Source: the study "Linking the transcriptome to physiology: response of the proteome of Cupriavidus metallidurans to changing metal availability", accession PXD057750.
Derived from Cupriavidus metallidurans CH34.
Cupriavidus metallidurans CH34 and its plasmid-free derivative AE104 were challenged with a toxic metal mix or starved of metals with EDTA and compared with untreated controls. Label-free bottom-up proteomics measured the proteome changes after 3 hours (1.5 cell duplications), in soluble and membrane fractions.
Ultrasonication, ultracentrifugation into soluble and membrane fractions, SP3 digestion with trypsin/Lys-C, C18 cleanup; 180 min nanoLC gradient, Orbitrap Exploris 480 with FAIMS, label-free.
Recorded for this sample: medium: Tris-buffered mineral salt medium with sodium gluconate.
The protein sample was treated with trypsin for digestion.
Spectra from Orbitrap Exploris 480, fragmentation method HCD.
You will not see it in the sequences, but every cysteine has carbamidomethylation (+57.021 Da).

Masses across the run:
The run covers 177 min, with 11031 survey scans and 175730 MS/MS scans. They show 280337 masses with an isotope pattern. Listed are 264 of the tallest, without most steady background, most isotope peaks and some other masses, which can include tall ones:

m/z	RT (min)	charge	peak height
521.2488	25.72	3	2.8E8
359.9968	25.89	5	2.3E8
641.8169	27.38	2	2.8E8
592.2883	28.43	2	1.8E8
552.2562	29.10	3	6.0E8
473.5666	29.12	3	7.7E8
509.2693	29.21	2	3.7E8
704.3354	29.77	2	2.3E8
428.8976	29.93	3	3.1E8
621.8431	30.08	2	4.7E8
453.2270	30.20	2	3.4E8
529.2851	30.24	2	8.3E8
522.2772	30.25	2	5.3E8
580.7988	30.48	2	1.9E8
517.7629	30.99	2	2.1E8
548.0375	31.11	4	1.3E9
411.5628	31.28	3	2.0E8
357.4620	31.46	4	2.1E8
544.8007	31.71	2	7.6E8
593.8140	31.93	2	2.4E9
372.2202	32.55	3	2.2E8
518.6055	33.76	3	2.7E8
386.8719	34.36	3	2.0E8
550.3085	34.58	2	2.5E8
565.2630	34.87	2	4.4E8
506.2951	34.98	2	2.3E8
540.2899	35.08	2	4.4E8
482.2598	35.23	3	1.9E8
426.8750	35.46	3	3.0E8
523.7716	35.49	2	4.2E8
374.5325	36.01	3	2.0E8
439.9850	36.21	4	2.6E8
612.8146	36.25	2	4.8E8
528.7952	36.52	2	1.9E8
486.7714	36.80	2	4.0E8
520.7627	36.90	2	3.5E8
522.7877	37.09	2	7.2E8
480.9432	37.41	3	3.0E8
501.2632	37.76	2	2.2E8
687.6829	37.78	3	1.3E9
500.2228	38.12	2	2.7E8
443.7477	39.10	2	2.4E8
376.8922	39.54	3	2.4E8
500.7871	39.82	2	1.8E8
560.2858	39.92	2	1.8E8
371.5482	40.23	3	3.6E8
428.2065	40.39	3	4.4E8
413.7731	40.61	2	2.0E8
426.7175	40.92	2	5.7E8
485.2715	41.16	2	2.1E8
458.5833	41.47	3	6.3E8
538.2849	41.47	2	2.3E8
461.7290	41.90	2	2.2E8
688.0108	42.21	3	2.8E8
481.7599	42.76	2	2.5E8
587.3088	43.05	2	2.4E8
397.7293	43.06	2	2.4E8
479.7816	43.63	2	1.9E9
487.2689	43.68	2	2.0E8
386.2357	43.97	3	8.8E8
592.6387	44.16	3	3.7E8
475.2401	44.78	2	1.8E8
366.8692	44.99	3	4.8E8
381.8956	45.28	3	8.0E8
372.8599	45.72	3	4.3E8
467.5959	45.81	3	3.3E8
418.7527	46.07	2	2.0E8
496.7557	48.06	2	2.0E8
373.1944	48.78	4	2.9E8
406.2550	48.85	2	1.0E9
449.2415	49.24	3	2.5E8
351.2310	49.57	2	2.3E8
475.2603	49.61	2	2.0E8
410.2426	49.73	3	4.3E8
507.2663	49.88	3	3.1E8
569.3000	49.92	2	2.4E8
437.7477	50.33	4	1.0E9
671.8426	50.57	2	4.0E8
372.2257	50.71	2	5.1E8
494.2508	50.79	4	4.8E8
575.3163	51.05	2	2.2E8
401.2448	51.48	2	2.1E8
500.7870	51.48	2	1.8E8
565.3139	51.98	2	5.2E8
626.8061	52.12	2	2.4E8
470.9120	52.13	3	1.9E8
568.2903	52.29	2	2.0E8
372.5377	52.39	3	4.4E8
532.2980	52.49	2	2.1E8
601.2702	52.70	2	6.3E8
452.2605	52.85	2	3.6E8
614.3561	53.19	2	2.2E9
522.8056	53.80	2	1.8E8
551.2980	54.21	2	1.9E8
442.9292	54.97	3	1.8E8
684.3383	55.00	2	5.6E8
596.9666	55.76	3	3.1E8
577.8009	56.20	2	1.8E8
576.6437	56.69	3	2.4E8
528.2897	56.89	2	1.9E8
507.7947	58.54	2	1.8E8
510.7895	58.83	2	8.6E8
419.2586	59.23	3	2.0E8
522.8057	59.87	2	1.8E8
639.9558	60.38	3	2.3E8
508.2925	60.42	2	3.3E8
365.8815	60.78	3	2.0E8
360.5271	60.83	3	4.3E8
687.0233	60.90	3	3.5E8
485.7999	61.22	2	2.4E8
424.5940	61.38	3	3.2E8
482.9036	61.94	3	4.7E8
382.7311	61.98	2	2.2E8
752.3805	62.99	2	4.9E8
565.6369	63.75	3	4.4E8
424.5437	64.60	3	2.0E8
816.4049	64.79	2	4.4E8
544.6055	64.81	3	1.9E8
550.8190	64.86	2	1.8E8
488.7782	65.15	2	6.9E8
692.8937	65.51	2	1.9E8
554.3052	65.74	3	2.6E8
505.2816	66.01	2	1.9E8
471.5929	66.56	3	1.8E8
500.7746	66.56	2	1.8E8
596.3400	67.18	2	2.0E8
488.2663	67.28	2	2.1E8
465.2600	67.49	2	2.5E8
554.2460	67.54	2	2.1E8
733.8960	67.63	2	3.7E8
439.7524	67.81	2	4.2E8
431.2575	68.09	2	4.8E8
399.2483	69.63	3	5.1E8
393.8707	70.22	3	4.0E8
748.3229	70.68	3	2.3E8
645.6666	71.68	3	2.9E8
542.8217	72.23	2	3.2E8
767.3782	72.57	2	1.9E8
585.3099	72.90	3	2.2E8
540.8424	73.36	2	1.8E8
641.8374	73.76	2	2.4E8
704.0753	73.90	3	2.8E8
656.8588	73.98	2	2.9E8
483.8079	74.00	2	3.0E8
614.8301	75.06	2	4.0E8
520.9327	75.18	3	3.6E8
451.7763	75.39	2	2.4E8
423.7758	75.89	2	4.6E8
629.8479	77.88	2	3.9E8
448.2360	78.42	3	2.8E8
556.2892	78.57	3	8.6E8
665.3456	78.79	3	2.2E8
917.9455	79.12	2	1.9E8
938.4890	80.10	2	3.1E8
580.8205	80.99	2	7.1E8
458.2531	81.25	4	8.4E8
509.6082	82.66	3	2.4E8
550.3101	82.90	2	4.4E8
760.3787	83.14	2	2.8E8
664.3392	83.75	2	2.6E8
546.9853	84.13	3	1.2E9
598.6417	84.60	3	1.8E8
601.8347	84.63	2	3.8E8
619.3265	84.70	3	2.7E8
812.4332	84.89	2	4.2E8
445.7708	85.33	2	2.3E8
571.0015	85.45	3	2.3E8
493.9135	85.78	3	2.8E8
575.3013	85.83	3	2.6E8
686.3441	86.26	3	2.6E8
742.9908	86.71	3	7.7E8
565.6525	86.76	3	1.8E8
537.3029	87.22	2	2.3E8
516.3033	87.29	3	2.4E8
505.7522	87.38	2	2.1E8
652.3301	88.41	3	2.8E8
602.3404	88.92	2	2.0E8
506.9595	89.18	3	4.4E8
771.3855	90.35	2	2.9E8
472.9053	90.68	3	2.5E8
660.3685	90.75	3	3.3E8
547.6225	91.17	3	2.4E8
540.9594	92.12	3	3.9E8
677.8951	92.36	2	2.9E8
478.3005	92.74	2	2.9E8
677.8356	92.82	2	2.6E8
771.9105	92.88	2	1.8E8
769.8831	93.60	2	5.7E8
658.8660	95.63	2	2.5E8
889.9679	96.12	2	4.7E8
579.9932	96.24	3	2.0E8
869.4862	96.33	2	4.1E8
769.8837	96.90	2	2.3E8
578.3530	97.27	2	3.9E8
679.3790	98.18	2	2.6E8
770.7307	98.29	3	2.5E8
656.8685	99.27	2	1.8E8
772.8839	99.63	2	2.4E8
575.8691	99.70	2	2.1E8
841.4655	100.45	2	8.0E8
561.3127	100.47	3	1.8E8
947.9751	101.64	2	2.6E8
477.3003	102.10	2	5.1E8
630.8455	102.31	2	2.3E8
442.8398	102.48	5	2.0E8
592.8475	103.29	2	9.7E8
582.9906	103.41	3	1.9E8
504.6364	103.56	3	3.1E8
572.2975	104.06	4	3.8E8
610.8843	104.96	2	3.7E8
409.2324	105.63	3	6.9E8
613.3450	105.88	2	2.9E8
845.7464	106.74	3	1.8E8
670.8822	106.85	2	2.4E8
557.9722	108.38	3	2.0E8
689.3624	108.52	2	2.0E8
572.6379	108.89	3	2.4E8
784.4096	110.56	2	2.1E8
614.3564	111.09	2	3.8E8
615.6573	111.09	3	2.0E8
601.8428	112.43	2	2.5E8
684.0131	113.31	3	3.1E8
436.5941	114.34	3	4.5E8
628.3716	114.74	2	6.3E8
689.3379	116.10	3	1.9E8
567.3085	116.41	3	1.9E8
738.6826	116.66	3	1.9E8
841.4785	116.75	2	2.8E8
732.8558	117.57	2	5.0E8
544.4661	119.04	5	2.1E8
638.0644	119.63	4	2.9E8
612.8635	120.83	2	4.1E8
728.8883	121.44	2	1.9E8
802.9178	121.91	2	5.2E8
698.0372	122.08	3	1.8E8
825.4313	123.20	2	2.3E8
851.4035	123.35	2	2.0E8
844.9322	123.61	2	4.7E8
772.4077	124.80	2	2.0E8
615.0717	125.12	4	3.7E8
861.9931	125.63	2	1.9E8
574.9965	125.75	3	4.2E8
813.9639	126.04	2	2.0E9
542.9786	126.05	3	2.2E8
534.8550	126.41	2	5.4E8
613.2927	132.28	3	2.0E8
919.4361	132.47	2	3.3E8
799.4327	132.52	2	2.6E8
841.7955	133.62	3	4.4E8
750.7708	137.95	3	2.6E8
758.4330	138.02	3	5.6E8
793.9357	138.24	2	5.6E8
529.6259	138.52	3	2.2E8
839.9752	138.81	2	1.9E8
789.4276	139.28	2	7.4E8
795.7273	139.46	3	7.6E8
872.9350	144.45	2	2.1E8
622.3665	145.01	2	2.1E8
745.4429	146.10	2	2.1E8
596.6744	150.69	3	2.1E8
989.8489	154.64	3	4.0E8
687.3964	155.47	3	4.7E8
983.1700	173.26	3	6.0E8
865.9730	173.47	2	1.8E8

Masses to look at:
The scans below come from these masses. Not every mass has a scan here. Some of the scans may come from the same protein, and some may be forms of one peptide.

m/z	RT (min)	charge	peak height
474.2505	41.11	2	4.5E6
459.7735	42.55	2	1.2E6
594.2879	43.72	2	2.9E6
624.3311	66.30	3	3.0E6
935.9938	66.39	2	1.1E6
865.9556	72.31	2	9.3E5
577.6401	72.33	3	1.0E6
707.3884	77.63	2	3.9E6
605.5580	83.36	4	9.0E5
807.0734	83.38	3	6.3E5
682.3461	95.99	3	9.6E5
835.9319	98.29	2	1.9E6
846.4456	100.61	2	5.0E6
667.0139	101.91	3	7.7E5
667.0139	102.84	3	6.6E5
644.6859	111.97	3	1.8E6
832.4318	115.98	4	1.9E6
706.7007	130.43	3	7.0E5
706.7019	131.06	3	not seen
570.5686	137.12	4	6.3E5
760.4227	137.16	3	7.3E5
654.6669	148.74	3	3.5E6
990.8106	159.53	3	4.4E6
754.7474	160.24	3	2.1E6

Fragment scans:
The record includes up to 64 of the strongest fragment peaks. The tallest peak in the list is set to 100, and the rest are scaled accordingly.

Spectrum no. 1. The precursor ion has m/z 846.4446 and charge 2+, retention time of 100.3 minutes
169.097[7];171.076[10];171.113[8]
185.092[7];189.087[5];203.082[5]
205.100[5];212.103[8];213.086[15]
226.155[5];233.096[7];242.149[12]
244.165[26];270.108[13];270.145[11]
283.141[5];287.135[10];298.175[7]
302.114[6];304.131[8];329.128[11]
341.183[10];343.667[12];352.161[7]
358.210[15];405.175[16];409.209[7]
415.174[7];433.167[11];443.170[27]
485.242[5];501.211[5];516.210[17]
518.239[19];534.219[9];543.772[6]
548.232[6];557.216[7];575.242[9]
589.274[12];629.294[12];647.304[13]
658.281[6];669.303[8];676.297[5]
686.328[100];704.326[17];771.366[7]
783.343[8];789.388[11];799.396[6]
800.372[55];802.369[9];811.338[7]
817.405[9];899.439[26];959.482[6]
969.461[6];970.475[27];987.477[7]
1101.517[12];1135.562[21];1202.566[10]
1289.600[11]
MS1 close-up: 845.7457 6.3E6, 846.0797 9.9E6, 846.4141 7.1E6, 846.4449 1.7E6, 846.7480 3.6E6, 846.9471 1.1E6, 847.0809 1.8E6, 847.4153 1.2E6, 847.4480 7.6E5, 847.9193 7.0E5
Candidate: TTLQLPTYADVEAAAK (0.60)
From: Threonine dehydratase (tdcB, Q1LDT9), if the peptide is right
Assignments: y7-NH3 (686.328), y11 (1135.562), b2-H2O (185.092), b3-H2O (298.175)
Likely co-fragmented peptide: AAPDGYTIGISTVSTMAVNPACNPK, charge 3, m/z 845.75; its peaks: y2 (244.165), y3 (358.210), y4 (518.239), b6 (575.242), y5 (589.274), b7 (676.297), y7 (800.372), y8 (899.439), b10 (959.482), y9 (970.475), y10 (1101.517), y11 (1202.566), y12 (1289.600)

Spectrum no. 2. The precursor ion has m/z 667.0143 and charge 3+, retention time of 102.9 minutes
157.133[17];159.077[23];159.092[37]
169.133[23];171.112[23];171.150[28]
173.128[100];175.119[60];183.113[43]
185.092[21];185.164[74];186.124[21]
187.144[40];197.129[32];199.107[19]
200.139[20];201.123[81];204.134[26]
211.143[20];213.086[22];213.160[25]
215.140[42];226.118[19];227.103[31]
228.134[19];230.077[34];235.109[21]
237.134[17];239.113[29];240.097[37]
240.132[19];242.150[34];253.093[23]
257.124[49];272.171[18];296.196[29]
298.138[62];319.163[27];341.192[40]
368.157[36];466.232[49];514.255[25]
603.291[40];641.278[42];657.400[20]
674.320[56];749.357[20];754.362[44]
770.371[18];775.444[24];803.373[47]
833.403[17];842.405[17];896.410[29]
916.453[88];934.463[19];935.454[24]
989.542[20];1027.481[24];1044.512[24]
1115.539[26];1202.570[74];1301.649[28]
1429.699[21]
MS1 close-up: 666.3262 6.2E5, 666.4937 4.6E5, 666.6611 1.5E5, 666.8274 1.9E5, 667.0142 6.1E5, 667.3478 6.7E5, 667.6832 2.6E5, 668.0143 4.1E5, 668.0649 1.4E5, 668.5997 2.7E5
Candidate: VTLQQQVSAQLEAHFGDK (0.98)
From: ATPase involved in chromosome partitioning (parA, Q1LHK0)
Assignments: a2 (173.128), y8 (916.453), b2 (201.123), y11 (1202.570), y6 (674.320), y4 (466.232), y7 (803.373), b2-H2O (183.113), y5 (603.291), b3-H2O (296.196), y12 (1301.649), y3 (319.163), y10 (1115.539), y9-NH3(2+) (514.255), y9-NH3 (1027.481), y9 (1044.512), y13 (1429.699), y14-H2O(2+) (770.371)

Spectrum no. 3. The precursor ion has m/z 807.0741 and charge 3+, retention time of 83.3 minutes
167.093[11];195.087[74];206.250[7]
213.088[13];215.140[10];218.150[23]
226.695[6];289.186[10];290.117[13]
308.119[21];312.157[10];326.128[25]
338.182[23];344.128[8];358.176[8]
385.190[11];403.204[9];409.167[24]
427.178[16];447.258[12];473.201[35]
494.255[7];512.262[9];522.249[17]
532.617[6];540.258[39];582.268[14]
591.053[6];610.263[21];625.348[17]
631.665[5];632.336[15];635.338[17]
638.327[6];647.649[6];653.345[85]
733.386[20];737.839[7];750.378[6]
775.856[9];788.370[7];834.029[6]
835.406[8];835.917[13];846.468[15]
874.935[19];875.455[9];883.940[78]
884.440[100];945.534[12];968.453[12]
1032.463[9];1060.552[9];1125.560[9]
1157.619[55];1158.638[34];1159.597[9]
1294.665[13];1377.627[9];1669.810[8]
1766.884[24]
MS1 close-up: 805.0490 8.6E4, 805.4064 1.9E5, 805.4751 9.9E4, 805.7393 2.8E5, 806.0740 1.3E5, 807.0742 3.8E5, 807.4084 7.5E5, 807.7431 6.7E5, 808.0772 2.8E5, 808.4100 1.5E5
Candidate: HGMTLIPPYDHPDVLTGQGTAAK (0.99)
From: Threonine dehydratase (tdcB, Q1LDT9)
Assignments: y17(2+) 13C (884.440), b6 (653.345), y17(2+) (883.940), b2 (195.087), y12 (1157.619), b5 (540.258), internal PPYD (473.201), b3 (326.128), b4-H2O (409.167), y17 (1766.884), y2 (218.150), internal PPYDH (610.263), b3-H2O (308.119), y8 (733.386), y17-H2O(2+) (874.935), b5-H2O (522.249), b6-H2O (635.338), a6 (625.348), b4 (427.178), y9 (846.468), y7 (632.336), internal GMT (290.117), y13 (1294.665), internal PD (213.088), y10 (945.534), y5 (447.258), a2 (167.093), internal TL (215.140), y3 (289.186), internal PDV (312.157), a5 (512.262), b10 (1125.560), y11 (1060.552), y16 (1669.810), y16(2+) (835.406), internal PPY (358.176), b13(2+) (737.839)

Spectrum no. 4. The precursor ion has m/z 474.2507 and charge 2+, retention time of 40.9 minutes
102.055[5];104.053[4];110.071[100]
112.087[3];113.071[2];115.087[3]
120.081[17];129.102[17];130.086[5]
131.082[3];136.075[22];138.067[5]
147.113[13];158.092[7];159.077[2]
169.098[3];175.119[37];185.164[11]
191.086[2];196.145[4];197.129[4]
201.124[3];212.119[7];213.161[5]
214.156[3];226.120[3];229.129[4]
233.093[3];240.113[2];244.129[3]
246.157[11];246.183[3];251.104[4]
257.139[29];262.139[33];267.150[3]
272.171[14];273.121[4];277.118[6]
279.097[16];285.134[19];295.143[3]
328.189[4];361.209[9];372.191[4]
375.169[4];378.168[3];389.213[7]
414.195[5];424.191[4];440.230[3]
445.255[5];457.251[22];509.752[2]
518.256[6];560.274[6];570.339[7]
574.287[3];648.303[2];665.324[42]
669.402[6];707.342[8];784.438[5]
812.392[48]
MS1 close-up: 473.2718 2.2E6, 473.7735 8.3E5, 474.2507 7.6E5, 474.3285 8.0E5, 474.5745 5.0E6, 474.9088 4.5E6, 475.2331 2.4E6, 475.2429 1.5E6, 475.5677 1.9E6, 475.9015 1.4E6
Candidate: YDVLPANR (0.98)
From: ATPase involved in chromosome partitioning (parA, Q1LHK0)
Assignments: y1 (175.119), immonium Y (136.075), y4 (457.251), b2 (279.097), y1-NH3 (158.092), y5 (570.339), y6 (669.402), y7 (784.438), a2 (251.104), y4(2+) (229.129), internal DVL (328.189), y4-NH3 (440.230), immonium R-NH3 (112.087), b3 (378.168)
Likely co-fragmented peptide: HFFEVDR, charge 2, m/z 475.23; its peaks: b2 (285.134), y3 (389.213), y4 (518.256), y5 (665.324), y6 (812.392)

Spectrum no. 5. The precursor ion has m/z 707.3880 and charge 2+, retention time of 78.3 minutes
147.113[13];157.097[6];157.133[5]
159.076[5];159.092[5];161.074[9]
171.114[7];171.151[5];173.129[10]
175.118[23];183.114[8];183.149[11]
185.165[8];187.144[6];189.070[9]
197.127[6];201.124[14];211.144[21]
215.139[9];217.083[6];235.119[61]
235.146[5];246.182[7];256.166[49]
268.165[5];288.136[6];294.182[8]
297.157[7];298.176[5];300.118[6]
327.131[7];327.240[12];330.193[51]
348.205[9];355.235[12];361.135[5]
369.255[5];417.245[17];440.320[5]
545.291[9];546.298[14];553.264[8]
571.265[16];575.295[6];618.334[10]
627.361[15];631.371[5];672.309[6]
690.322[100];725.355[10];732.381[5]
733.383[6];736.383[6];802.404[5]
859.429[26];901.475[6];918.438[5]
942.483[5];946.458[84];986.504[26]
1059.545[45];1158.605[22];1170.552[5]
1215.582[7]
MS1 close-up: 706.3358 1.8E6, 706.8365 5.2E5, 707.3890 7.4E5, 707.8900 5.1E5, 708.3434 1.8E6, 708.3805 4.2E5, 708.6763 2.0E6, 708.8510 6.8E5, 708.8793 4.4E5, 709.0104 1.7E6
Candidate: VGVVISGGNVDLER (0.99)
From: Threonine dehydratase (tdcB, Q1LDT9)
Assignments: y9 (946.458), b3 (256.166), y10 (1059.545), y8 (859.429), y1 (175.118), y11 (1158.605), y3 (417.245), a4 (327.240), b4 (355.235), b2 (157.097), y7 (802.404)

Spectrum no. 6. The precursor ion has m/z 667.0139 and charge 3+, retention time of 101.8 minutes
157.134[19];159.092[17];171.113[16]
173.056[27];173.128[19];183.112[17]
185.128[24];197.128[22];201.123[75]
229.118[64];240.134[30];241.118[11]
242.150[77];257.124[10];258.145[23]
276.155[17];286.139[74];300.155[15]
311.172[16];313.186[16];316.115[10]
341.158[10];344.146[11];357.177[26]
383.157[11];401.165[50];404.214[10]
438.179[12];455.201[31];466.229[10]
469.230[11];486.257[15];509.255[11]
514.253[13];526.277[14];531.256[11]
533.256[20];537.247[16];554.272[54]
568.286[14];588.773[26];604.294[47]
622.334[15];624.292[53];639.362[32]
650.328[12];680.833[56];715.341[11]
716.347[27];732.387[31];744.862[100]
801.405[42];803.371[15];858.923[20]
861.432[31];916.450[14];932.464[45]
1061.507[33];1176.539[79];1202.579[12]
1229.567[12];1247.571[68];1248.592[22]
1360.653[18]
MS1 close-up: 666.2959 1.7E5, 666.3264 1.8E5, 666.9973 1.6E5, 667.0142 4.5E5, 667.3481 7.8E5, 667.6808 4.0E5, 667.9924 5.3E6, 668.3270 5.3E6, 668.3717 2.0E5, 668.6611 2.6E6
The same precursor as scan 2. Shared peaks include scan 2's b2, y4, y7, y8 and y11.
Candidate: VTLQQQVSAQLEAHFGDK (0.90)
From: ATPase involved in chromosome partitioning (parA, Q1LHK0)
Assignments: b2 (201.123), a2 (173.128), b2-H2O (183.112), y7 (803.371), y8 (916.450), y11 (1202.579), y4 (466.229)
Likely co-fragmented peptide: GDLDLGALADEAEKAEQEK, charge 3, m/z 667.99; its peaks: b2 (173.056), y2 (276.155), b3 (286.139), b4 (401.165), y3 (404.214), b5 (514.253), y4 (533.256), y5 (604.294), y6 (732.387), y7 (861.432), y8 (932.464), y9 (1061.507), y10 (1176.539), y11 (1247.571), y12 (1360.653)

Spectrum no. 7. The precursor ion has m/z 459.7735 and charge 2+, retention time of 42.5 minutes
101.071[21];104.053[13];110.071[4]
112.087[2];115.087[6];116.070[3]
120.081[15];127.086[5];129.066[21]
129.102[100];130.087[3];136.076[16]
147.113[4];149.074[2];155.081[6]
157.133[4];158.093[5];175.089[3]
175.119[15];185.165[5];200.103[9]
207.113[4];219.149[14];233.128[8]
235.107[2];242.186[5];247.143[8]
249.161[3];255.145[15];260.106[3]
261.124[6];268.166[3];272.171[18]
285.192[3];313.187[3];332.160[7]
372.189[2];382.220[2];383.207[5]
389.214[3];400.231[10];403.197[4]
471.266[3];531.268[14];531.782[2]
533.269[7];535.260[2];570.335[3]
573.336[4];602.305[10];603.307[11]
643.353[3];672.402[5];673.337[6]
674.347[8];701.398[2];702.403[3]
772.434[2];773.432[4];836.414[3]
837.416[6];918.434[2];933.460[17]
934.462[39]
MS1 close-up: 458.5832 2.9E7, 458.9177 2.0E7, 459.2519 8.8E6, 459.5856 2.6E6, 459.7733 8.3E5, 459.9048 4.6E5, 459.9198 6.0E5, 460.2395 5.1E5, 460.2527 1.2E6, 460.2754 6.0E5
Candidate: VFVIANQK (0.90)
From: ATPase involved in chromosome partitioning (parA, Q1LHK0)
Assignments: y1-H2O (129.102), immonium Q (101.071), immonium F (120.081), a2 (219.149), b2 (247.143), y6 (672.402), y5 (573.336), y1 (147.113), y3 (389.214), y1-NH3 (130.087), b7 (772.434), y3-NH3 (372.189)

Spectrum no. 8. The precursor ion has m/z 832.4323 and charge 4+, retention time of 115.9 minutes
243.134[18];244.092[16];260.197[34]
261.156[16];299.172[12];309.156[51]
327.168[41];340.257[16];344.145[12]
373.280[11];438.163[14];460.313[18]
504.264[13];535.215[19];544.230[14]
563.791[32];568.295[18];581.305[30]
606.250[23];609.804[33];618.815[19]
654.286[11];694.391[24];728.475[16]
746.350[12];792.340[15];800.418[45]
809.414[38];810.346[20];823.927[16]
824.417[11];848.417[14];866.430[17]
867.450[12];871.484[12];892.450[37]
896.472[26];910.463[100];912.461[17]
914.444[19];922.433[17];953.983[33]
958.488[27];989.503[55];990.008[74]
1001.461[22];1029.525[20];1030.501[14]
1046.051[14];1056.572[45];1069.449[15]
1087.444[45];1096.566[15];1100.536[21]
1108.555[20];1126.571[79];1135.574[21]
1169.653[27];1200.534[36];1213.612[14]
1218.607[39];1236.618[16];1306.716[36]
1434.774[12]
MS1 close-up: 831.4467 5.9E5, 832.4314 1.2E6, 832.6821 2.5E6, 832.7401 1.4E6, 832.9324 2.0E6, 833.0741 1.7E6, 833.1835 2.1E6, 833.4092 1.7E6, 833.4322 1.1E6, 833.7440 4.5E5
Candidate: SGSIVHIDTPQTIADGAQTQHLGQYTFSIIK (0.99)
From: Threonine dehydratase (tdcB, Q1LDT9)
Assignments: b9 (910.463), y18(2+) 13C (990.008), y18(2+) (989.503), y9 (1056.572), b4-H2O (327.168), b12-H2O (1218.607), b8 (809.414), b9-H2O (892.450), y11 (1306.716), y2 (260.197), b12-H2O(2+) (609.804), y17(2+) (953.983), b6 (581.305), y10 (1169.653), y16(2+) (896.472), b7 (694.391), b11 (1135.574), b12(2+) (618.815), b11(2+) (568.295), y4 (460.313), b12 (1236.618), internal ADG (244.092), y14-NH3(2+) (823.927), y20(2+) (1096.566), y19(2+) (1046.051), b10(2+) (504.264), y7 (871.484), y12 (1434.774), internal LGQ (299.172), y3 (373.280)

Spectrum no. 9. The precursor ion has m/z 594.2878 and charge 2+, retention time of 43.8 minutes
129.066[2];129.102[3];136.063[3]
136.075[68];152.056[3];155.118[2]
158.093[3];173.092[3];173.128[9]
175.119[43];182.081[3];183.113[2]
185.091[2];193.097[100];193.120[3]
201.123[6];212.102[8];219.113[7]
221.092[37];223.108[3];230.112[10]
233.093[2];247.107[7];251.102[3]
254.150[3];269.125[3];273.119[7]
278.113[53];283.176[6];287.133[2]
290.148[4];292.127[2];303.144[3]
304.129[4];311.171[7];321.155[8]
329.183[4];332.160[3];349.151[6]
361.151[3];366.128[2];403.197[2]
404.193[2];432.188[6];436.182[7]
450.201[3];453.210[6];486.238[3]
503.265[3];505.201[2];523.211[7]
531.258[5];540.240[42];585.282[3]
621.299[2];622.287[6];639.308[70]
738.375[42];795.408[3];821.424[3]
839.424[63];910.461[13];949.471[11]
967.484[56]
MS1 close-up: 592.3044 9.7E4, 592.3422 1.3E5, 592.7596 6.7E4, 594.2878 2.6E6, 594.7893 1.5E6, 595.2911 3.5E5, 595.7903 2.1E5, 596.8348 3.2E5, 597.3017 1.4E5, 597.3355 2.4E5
Candidate: GYGATVVSYDR (0.99)
From: Threonine dehydratase (tdcB, Q1LDT9)
Assignments: a2 (193.097), y5 (639.308), immonium Y (136.075), y7 (839.424), y9 (967.484), b3 (278.113), y1 (175.119), y6 (738.375), y4 (540.240), b2 (221.092), y8 (910.461), y9-H2O (949.471), internal GAT (230.112), internal TV-CO (173.128), internal GAT-H2O (212.102), a4 (321.155), y4-NH3 (523.211), y2-NH3 (273.119), y3-NH3 (436.182), b4 (349.151), y3 (453.210), internal TV (201.123), y5-NH3 (622.287), b5-H2O (432.188), b6-H2O (531.258), internal GATV (329.183), y2 (290.148), y1-NH3 (158.093), precursor-H2O(2+) (585.282), b5 (450.201), internal SY-CO (223.108), internal AT (173.092), internal SY (251.102), y5-H2O (621.299), internal GA (129.066), internal SYD (366.128), internal TV-H2O (183.113), internal YGA (292.127), internal SY-H2O (233.093)

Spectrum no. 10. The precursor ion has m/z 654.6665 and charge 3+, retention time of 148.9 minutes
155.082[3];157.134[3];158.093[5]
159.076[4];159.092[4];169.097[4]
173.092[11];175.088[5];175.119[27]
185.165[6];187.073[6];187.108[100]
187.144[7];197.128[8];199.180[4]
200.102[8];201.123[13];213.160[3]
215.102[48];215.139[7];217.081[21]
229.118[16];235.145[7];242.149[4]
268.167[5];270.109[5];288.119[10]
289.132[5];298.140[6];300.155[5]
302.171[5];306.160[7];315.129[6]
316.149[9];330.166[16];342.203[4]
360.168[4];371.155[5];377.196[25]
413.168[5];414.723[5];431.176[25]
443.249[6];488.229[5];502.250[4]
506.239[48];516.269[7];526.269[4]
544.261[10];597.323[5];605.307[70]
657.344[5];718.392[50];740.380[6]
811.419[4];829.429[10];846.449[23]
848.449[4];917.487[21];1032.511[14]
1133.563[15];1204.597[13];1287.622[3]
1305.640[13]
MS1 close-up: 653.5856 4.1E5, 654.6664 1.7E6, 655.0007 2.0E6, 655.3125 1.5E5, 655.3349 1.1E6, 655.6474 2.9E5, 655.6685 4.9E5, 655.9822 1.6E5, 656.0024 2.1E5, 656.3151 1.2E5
Candidate: DVTDILTATDAQLVEAMR (0.99)
From: Threonine dehydratase (tdcB, Q1LDT9)
Assignments: a2 (187.108), y5 (605.307), y6 (718.392), y4 (506.239), b2 (215.102), y1 (175.119), y3 (377.196), b4 (431.176), y7 (846.449), internal TD (217.081), y8 (917.487), internal DI (229.118), internal TDI (330.166), y10 (1133.563), y9 (1032.511), y12 (1305.640), y11 (1204.597), internal VT (201.123), internal TA (173.092), b5 (544.261), internal ATD (288.119), b8 (829.429), b3 (316.149), internal AQ (200.102), internal LT-H2O (197.128), a5 (516.269), internal LT (215.139), y2 (306.160), internal LT-CO (187.144), internal DAQ (315.129), internal LV-CO (185.165), b3-H2O (298.140), internal DA (187.073), internal TDIL (443.249), b7-H2O (740.380), y1-NH3 (158.093), internal ATD-H2O (270.109), y2-NH3 (289.132), internal VEA (300.155), b4-H2O (413.168), y4-H2O (488.229), y7-H2O(2+) (414.723), b6 (657.344), internal DA-CO (159.076), b8-H2O (811.419), y3-NH3 (360.168), internal QL (242.149), internal DIL (342.203), internal TA-H2O (155.082), internal LV (213.160)

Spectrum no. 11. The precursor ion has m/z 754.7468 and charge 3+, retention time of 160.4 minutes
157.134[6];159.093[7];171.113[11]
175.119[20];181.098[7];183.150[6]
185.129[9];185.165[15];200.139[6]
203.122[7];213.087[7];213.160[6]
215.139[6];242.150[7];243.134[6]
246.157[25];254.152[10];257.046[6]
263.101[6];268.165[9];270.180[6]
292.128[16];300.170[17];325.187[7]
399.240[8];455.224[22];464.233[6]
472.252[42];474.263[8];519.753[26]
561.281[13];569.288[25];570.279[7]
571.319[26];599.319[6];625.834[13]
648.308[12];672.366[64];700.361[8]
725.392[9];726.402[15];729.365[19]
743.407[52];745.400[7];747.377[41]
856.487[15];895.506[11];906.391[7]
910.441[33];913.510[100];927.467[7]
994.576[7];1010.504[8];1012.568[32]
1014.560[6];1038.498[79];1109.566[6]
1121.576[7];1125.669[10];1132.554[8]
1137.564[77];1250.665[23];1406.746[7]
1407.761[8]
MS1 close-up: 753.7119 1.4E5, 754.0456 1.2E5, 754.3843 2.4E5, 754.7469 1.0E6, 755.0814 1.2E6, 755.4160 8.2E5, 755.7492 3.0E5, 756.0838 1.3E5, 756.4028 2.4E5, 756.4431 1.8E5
Candidate: [Gln->pyro-Glu]-QALQHSVYQVLVGLATVPEAR (0.99)
From: ATPase involved in chromosome partitioning (parA, Q1LHK0)
Assignments: y9 (913.510), b9 (1038.498), b10 (1137.564), y6 (672.366), y7 (743.407), y4 (472.252), b7 (747.377), b8 (910.441), y10 (1012.568), b9(2+) (519.753), y5 (571.319), y2 (246.157), b10(2+) (569.288), b11 (1250.665), y4-NH3 (455.224), y1 (175.119), b7-H2O (729.365), internal YQ (292.128), y8 (856.487), internal VL-CO (185.165), b5 (561.281), b11(2+) (625.834), b6 (648.308), y9-H2O (895.506), internal GL (171.113), y11 (1125.669), y7-H2O (725.392), a3 (268.165), internal AL (185.129), a9 (1010.504), b13 13C (1407.761), y10-H2O (994.576), b13 (1406.746), internal LQ (242.150), a10 (1109.566), internal VL (213.160), internal AL-CO (157.134), internal LVG (270.180)

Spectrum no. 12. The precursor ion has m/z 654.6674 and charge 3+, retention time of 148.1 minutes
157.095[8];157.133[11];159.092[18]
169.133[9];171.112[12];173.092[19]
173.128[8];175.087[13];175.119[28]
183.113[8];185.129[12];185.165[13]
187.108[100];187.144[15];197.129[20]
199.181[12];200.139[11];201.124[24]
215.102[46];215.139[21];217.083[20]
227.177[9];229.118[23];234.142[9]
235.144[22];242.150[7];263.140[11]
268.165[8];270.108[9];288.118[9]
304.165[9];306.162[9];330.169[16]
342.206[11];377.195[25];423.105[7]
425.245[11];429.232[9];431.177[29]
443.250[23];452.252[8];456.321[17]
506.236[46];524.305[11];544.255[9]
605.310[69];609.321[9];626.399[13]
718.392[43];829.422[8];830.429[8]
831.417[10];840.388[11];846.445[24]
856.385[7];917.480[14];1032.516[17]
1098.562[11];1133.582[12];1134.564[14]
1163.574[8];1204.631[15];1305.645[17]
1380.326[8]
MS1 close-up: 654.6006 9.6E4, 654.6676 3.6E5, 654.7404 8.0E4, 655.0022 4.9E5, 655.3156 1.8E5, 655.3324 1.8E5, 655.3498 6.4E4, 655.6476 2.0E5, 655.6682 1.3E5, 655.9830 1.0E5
The same precursor as scan 10. The peaks in common include that scan's y4, y5, y6, y7, y8, y9, y10 and y12.
Candidate: DVTDILTATDAQLVEAMR (0.99)
From: Threonine dehydratase (tdcB, Q1LDT9)
Assignments: a2 (187.108), y5 (605.310), y4 (506.236), b2 (215.102), y6 (718.392), b4 (431.177), y1 (175.119), y3 (377.195), internal VT (201.124), y7 (846.445), internal DI (229.118), internal TDIL (443.250), internal LT (215.139), internal LT-H2O (197.129), internal TD (217.083), internal TA (173.092), y9 (1032.516), y12 (1305.645), internal LT-CO (187.144), y8 (917.480), y10 (1133.582), internal IL-CO (199.181), internal ATD-H2O (270.108), internal IL (227.177), y2 (306.162), internal ATD (288.118), internal VTDI (429.232), b5 (544.255), internal VT-H2O (183.113), b8 13C (830.429), b8 (829.422), internal VT-CO (173.128), internal QL (242.150)

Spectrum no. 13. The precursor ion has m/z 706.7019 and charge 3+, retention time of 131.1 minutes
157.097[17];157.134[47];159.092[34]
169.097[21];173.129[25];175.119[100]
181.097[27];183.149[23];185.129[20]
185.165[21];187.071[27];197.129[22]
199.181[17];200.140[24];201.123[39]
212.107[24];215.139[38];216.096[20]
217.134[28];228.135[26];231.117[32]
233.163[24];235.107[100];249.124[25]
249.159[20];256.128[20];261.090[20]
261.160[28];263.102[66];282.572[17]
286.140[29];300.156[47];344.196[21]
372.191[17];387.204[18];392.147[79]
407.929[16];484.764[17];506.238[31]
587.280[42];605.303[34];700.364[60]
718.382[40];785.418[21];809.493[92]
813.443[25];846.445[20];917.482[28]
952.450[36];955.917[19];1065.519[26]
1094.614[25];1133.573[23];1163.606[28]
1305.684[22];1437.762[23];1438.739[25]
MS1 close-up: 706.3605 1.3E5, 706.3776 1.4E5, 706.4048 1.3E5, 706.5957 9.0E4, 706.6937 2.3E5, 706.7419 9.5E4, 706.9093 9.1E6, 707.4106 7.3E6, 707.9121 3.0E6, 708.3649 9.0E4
Against scan 12, the neutral mass is about 156.10 Da heavier. The peaks in common include scan 12's y1, y4, y5, y6, y7, y8 and y10. Moved by the same mass: scan 12's b4 to 587.280 (b5 here), b5 to 700.364 (b6 here).
Candidate: RDVTDILTATDAQLVEAMR (0.99)
From: Threonine dehydratase (tdcB, Q1LDT9)
Assignments: y1 (175.119), b6 (700.364), internal VEA (300.156), b5 (587.280), y6 (718.382), y5 (605.303), y4 (506.238), y8 (917.482), b7 (813.443), y10 (1133.573), y7 (846.445), b9-NH3(2+) (484.764)

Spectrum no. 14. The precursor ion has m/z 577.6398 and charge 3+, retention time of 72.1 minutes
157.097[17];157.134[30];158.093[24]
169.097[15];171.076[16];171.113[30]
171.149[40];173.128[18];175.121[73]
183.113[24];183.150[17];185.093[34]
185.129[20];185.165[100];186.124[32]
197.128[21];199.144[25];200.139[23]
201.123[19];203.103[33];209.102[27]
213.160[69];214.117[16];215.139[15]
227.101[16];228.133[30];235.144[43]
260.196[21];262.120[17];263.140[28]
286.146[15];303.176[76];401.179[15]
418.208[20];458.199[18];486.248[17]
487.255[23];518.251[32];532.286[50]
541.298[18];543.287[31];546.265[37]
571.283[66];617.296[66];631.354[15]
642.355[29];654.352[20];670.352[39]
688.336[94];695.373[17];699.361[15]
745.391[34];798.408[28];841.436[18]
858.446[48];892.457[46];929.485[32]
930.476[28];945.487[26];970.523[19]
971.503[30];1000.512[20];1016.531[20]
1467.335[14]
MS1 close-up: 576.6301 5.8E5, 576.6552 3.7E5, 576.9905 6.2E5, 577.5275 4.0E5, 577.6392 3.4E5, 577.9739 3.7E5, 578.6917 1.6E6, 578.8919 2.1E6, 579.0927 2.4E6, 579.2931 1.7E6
Candidate: TTTTVNLAAGLAAQDQR (0.99)
From: ATPase involved in chromosome partitioning (parA, Q1LHK0)
Assignments: y6 (688.336), y2 (303.176), y1 (175.121), y5 (617.296), y8 (858.446), y4 (546.265), b2-H2O (185.093), b2 (203.103), y9 (929.485), b10 (930.476), y1-NH3 (158.093), y3 (418.208), y10 (1000.512), b5-H2O (486.248), y2-NH3 (286.146), y3-NH3 (401.179)

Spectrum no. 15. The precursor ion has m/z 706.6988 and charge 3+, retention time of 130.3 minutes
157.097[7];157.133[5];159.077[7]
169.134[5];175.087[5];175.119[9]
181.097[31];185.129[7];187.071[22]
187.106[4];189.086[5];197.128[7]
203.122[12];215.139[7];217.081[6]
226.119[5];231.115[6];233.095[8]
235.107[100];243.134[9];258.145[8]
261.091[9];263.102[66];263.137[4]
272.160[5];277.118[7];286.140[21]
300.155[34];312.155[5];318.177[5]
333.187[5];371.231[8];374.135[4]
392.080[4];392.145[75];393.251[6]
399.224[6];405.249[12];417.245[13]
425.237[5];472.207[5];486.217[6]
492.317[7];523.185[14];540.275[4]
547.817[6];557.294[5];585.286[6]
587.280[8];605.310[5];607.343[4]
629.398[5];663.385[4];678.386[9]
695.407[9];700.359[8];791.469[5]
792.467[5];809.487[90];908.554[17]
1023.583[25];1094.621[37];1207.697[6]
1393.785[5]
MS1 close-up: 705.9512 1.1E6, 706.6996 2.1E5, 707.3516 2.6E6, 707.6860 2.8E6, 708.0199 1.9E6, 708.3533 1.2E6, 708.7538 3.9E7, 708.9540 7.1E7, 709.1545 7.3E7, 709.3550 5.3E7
The same precursor as scan 13. Shared peaks include scan 13's b5, b6, y1 and y5.
Candidate: RDVTDILTATDAQLVEAMR (0.60)
From: Threonine dehydratase (tdcB, Q1LDT9), if the peptide is right
Assignments: y1 (175.119), b6 (700.359), b5 (587.280), y5 (605.310)

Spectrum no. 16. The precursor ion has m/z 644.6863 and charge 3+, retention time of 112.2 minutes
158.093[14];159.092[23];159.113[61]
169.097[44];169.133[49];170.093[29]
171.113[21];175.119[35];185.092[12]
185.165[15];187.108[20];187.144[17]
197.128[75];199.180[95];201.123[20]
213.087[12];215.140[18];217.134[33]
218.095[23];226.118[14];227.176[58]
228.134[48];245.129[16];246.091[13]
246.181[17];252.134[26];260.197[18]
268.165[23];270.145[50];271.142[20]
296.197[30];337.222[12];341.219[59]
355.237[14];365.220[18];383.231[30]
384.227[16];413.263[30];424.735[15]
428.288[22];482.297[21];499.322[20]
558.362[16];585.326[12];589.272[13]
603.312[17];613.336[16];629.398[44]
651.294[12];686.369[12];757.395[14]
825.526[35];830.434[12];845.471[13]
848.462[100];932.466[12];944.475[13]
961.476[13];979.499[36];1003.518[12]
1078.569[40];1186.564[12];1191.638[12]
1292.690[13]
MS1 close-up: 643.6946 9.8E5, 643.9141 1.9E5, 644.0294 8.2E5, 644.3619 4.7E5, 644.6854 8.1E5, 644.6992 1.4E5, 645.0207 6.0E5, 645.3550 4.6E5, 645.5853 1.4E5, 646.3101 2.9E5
Candidate: LLNMPATIVMPHDAPALK (0.99)
From: Threonine dehydratase (tdcB, Q1LDT9)
Assignments: y8 (848.462), a2 (199.180), b3 (341.219), b2 (227.176), internal PAT (270.145), y10 (1078.569), y9 (979.499), internal PATI (383.231), internal PAT-H2O (252.134), y4 (428.288), y5-NH3 (482.297), y5 (499.322), y2 (260.197), internal PATIVM (613.336), y8(2+) (424.735), internal PHDAPA (589.272), y9-H2O (961.476), y12 (1292.690), y11 (1191.638)

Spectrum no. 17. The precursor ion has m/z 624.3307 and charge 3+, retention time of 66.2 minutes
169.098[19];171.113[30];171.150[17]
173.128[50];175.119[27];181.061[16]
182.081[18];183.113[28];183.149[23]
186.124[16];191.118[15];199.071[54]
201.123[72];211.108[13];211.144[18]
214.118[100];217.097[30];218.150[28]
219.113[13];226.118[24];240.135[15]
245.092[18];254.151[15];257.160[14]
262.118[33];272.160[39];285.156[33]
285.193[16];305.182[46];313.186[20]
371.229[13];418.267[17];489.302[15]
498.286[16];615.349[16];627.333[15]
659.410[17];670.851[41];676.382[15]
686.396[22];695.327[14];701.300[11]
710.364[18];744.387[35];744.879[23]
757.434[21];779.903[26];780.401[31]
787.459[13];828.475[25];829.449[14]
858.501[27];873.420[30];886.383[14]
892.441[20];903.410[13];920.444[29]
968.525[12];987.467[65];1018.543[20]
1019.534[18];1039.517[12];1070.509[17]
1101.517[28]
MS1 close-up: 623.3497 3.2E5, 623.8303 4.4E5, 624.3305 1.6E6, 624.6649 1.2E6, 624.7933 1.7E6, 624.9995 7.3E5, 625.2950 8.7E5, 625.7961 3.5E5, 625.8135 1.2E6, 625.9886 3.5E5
Candidate: GGVVAFSSGNHAQGIALSAK (0.99)
From: Threonine dehydratase (tdcB, Q1LDT9)
Assignments: b3 (214.118), y2-NH3 (201.123), y3 (305.182), y14(2+) (670.851), internal ALS (272.160), y15(2+) (744.387), y16(2+) 13C (780.401), y2 (218.150), y9 (858.501), y16(2+) (779.903), b4 (313.186), y4 (418.267), y7 (659.410), a4 (285.193), a3 (186.124), y10(2+) (498.286), y5 (489.302), internal ALS-H2O (254.151), y13(2+) (627.333), y17(2+) (829.449), y8 (787.459)

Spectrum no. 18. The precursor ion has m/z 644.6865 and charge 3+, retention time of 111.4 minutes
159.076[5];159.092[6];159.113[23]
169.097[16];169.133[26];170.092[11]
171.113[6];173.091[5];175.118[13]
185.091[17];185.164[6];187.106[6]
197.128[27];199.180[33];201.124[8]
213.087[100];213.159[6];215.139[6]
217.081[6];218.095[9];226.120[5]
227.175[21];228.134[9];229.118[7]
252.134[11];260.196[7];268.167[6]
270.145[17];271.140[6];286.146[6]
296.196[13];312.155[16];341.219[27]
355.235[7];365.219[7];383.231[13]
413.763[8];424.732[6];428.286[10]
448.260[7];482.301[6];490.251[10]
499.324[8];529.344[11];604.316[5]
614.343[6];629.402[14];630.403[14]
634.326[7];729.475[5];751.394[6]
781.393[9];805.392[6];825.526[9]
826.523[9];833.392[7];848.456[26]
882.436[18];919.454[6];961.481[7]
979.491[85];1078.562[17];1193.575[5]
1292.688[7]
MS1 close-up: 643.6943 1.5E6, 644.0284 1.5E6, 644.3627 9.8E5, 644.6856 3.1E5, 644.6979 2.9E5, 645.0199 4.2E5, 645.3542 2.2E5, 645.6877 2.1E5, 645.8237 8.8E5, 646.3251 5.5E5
The same precursor as scan 16. The peaks in common include scan 16's y2, y4, y5, y8, y8(2+), y9, y10 and y12.
Candidate: LLNMPATIVMPHDAPALK (0.99)
From: Threonine dehydratase (tdcB, Q1LDT9)
Assignments: y9 (979.491), a2 (199.180), b3 (341.219), y8 (848.456), b2 (227.175), y10 (1078.562), internal PAT (270.145), internal PAT-H2O (252.134), y4 (428.286), y9(2+) (490.251), y5 (499.324), y2 (260.196), y12 (1292.688), y9-H2O (961.481), y8(2+) (424.732), y5-NH3 (482.301), y7 (751.394), y6 (614.343)

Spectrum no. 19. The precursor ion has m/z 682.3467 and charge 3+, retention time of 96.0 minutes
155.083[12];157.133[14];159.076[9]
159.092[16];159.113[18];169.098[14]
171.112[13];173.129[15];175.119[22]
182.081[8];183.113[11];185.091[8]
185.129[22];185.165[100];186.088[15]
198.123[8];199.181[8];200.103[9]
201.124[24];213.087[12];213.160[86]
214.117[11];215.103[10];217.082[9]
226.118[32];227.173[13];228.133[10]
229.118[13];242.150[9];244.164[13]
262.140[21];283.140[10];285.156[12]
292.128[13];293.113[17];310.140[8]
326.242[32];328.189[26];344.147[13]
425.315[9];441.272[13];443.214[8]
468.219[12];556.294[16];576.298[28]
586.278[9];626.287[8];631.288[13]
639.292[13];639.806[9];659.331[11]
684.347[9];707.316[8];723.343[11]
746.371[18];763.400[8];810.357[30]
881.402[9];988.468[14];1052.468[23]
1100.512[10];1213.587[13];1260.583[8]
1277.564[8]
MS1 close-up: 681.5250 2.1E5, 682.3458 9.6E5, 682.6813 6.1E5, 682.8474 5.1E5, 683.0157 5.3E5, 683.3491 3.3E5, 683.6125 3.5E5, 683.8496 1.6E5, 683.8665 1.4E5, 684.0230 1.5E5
Candidate: VLLVDLDPQGNASM[Oxidation]GSGIDK (0.99)
From: ATPase involved in chromosome partitioning (parA, Q1LHK0)
Assignments: a2 (185.165), b2 (213.160), b3 (326.242), y8 (810.357), y6 (576.298), internal LVD (328.189), y11 (1052.468), y2 (262.140), y8-CH4SO (746.371), y11-CH4SO (988.468), internal DLD (344.147), y13-CH4SO (1213.587), y13(2+) (639.292), internal LLVD (441.272), internal PQGNA (468.219), y7 (723.343), y7-CH4SO (659.331), internal PQG (283.140), b4 (425.315), y9 (881.402), internal VDLD (443.214), y13 (1277.564)

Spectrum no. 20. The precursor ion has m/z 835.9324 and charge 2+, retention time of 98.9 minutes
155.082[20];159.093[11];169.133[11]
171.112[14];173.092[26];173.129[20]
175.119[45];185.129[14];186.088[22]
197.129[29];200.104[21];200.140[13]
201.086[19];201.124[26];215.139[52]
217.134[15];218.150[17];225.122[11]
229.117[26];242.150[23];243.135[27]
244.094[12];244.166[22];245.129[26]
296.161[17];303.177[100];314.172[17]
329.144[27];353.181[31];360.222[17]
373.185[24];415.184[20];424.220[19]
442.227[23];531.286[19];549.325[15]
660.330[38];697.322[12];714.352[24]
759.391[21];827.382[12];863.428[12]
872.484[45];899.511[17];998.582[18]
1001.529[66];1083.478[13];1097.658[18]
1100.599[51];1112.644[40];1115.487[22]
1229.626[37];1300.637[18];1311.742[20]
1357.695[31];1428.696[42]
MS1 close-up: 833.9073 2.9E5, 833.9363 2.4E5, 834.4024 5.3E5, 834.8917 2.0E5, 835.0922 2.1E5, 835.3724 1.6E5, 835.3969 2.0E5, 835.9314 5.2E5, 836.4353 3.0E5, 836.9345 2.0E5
Candidate: ELAGAEVELVELDQR (0.99)
From: ATPase involved in chromosome partitioning (parA, Q1LHK0)
Assignments: y2 (303.177), y8 (1001.529), a2 (215.139), y9 (1100.599), y7 (872.484), y1 (175.119), y5 (660.330), y10 (1229.626), b4-H2O (353.181), y12 (1357.695), internal AGAE (329.144), b2 (243.135), internal EV-CO (201.124), internal EV (229.117), internal AE-CO (173.092), internal LAG (242.150), b5 (442.227), internal AGA (200.104), y6 (759.391), y4 (531.286), b5-H2O (424.220), internal AE (201.086), b3 (314.172), b3-H2O (296.161), internal LA (185.129), internal DQ (244.094), b2-H2O (225.122)

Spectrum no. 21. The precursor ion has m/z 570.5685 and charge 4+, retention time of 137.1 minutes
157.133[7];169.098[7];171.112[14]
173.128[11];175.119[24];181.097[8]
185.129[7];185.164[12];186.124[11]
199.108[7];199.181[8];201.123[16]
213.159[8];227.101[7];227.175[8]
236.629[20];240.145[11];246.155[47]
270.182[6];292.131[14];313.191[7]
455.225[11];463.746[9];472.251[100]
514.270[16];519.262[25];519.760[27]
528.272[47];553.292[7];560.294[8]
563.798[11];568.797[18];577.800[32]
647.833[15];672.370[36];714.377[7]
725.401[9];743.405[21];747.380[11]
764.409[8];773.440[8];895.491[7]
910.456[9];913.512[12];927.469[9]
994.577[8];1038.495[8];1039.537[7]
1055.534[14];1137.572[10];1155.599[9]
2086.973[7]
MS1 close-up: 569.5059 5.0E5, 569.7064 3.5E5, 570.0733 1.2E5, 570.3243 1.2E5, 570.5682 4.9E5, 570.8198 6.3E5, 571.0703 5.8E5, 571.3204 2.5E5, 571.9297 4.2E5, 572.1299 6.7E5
Relative to scan 11, this peptide measures about 17.03 Da heavier. Shared peaks include that scan's y1, y2, y4, y6, y7 and y9. Moved by the same mass, divided by the ion's charge: that scan's b7 to 764.409, b8 to 927.469, b9 to 1055.534, b9(2+) to 528.272, b10(2+) to 577.800.
Candidate: QALQHSVYQVLVGLATVPEAR (0.99)
From: ATPase involved in chromosome partitioning (parA, Q1LHK0)
Assignments: y4 (472.251), y2 (246.155), b9(2+) (528.272), y6 (672.370), b10(2+) (577.800), b9-NH3(2+) (519.760), b9-H2O(2+) (519.262), y1 (175.119), y7 (743.405), y4(2+) (236.629), b10-H2O(2+) (568.797), internal TV (201.123), b9 (1055.534), internal GL (171.112), internal YQ (292.131), y9 (913.512), internal VL-CO (185.164), y4-NH3 (455.225), internal TV-CO (173.128), b7-NH3 (747.380), b10-NH3 (1137.572), y7-H2O (725.401), b8 (927.469), b8-NH3 (910.456), b5-H2O (560.294), b9-NH3 (1038.495), y10-H2O (994.577), internal VL (213.159), b7 (764.409), y9-H2O (895.491), internal AL (185.129), internal PE-CO (199.108), b3 (313.191), internal AL-CO (157.133), internal PE (227.101), internal LVG (270.182)

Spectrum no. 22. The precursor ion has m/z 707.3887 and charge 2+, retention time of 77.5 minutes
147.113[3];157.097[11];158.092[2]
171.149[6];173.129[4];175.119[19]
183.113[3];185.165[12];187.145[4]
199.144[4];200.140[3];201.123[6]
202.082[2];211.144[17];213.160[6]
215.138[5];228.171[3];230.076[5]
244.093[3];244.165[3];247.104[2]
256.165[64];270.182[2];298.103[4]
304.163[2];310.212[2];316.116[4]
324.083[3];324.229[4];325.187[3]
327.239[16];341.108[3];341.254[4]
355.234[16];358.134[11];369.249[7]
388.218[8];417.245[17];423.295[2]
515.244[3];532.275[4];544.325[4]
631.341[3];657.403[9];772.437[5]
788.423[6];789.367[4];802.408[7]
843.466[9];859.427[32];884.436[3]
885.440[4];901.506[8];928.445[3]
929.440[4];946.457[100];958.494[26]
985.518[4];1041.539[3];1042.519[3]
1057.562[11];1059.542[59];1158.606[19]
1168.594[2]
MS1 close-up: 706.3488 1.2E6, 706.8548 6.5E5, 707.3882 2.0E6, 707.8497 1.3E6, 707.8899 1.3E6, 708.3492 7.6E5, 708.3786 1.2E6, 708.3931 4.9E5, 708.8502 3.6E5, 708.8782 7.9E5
Same precursor as scan 5. Recurring here: scan 5's b4, y1, y3, y7, y8, y9, y10 and y11.
Candidate: VGVVISGGNVDLER (0.99)
From: Threonine dehydratase (tdcB, Q1LDT9)
Assignments: y9 (946.457), b3 (256.165), y10 (1059.542), y8 (859.427), y11 (1158.606), y1 (175.119), y3 (417.245), a4 (327.239), b4 (355.234), internal VI-CO (185.165), b2 (157.097), y7 (802.408), internal GVVI (369.249), internal IS (201.123), internal VV-CO (171.149), internal VI (213.160), y4 (532.275), y9-NH3 (929.440), internal VV (199.144), internal IS-CO (173.129), y10-H2O (1041.539), internal IS-H2O (183.113), y4-NH3 (515.244), y10-NH3 (1042.519), y9-H2O (928.445), y5 (631.341), a3 (228.171), y1-NH3 (158.092), y2 (304.163), internal SGG (202.082)

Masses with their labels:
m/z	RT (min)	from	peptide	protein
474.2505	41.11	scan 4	YDVLPANR	parA
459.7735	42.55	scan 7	VFVIANQK	parA
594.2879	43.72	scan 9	GYGATVVSYDR	tdcB
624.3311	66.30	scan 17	GGVVAFSSGNHAQGIALSAK	tdcB
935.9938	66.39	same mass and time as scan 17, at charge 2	GGVVAFSSGNHAQGIALSAK	tdcB
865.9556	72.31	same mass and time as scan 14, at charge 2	TTTTVNLAAGLAAQDQR	parA
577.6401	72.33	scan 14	TTTTVNLAAGLAAQDQR	parA
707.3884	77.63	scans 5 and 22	VGVVISGGNVDLER	tdcB
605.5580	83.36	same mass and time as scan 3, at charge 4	HGMTLIPPYDHPDVLTGQGTAAK	tdcB
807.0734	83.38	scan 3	HGMTLIPPYDHPDVLTGQGTAAK	tdcB
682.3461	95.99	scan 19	VLLVDLDPQGNASM[Oxidation]GSGIDK	parA
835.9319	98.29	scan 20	ELAGAEVELVELDQR	parA
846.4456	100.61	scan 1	TTLQLPTYADVEAAAK (uncertain)	tdcB, if the peptide is right
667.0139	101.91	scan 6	VTLQQQVSAQLEAHFGDK	parA
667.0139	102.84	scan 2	VTLQQQVSAQLEAHFGDK	parA
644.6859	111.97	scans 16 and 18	LLNMPATIVMPHDAPALK	tdcB
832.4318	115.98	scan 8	SGSIVHIDTPQTIADGAQTQHLGQYTFSIIK	tdcB
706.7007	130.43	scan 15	RDVTDILTATDAQLVEAMR (uncertain)	tdcB, if the peptide is right
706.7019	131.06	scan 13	RDVTDILTATDAQLVEAMR	tdcB
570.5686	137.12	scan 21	QALQHSVYQVLVGLATVPEAR	parA
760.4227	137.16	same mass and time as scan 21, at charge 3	QALQHSVYQVLVGLATVPEAR	parA
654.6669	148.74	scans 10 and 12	DVTDILTATDAQLVEAMR	tdcB
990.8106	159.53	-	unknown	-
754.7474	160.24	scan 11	[Gln->pyro-Glu]-QALQHSVYQVLVGLATVPEAR	parA

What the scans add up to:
- Scans 2, 4, 6, 7, 11, 14, 19, 20 and 21: 7 peptides of ATPase involved in chromosome partitioning (parA, Q1LHK0). These scans cover residues 4-11, 17-74, 82-104 and 190-207 of its 257 residues.
- Scans 3, 5, 8, 9, 10, 12, 13, 16, 17, 18 and 22: 8 peptides of Threonine dehydratase (tdcB, Q1LDT9). These scans cover residues 74-111, 117-127, 143-165, 220-269 and 302-315 of its 322 residues. Scans 1 and 15 may belong here too.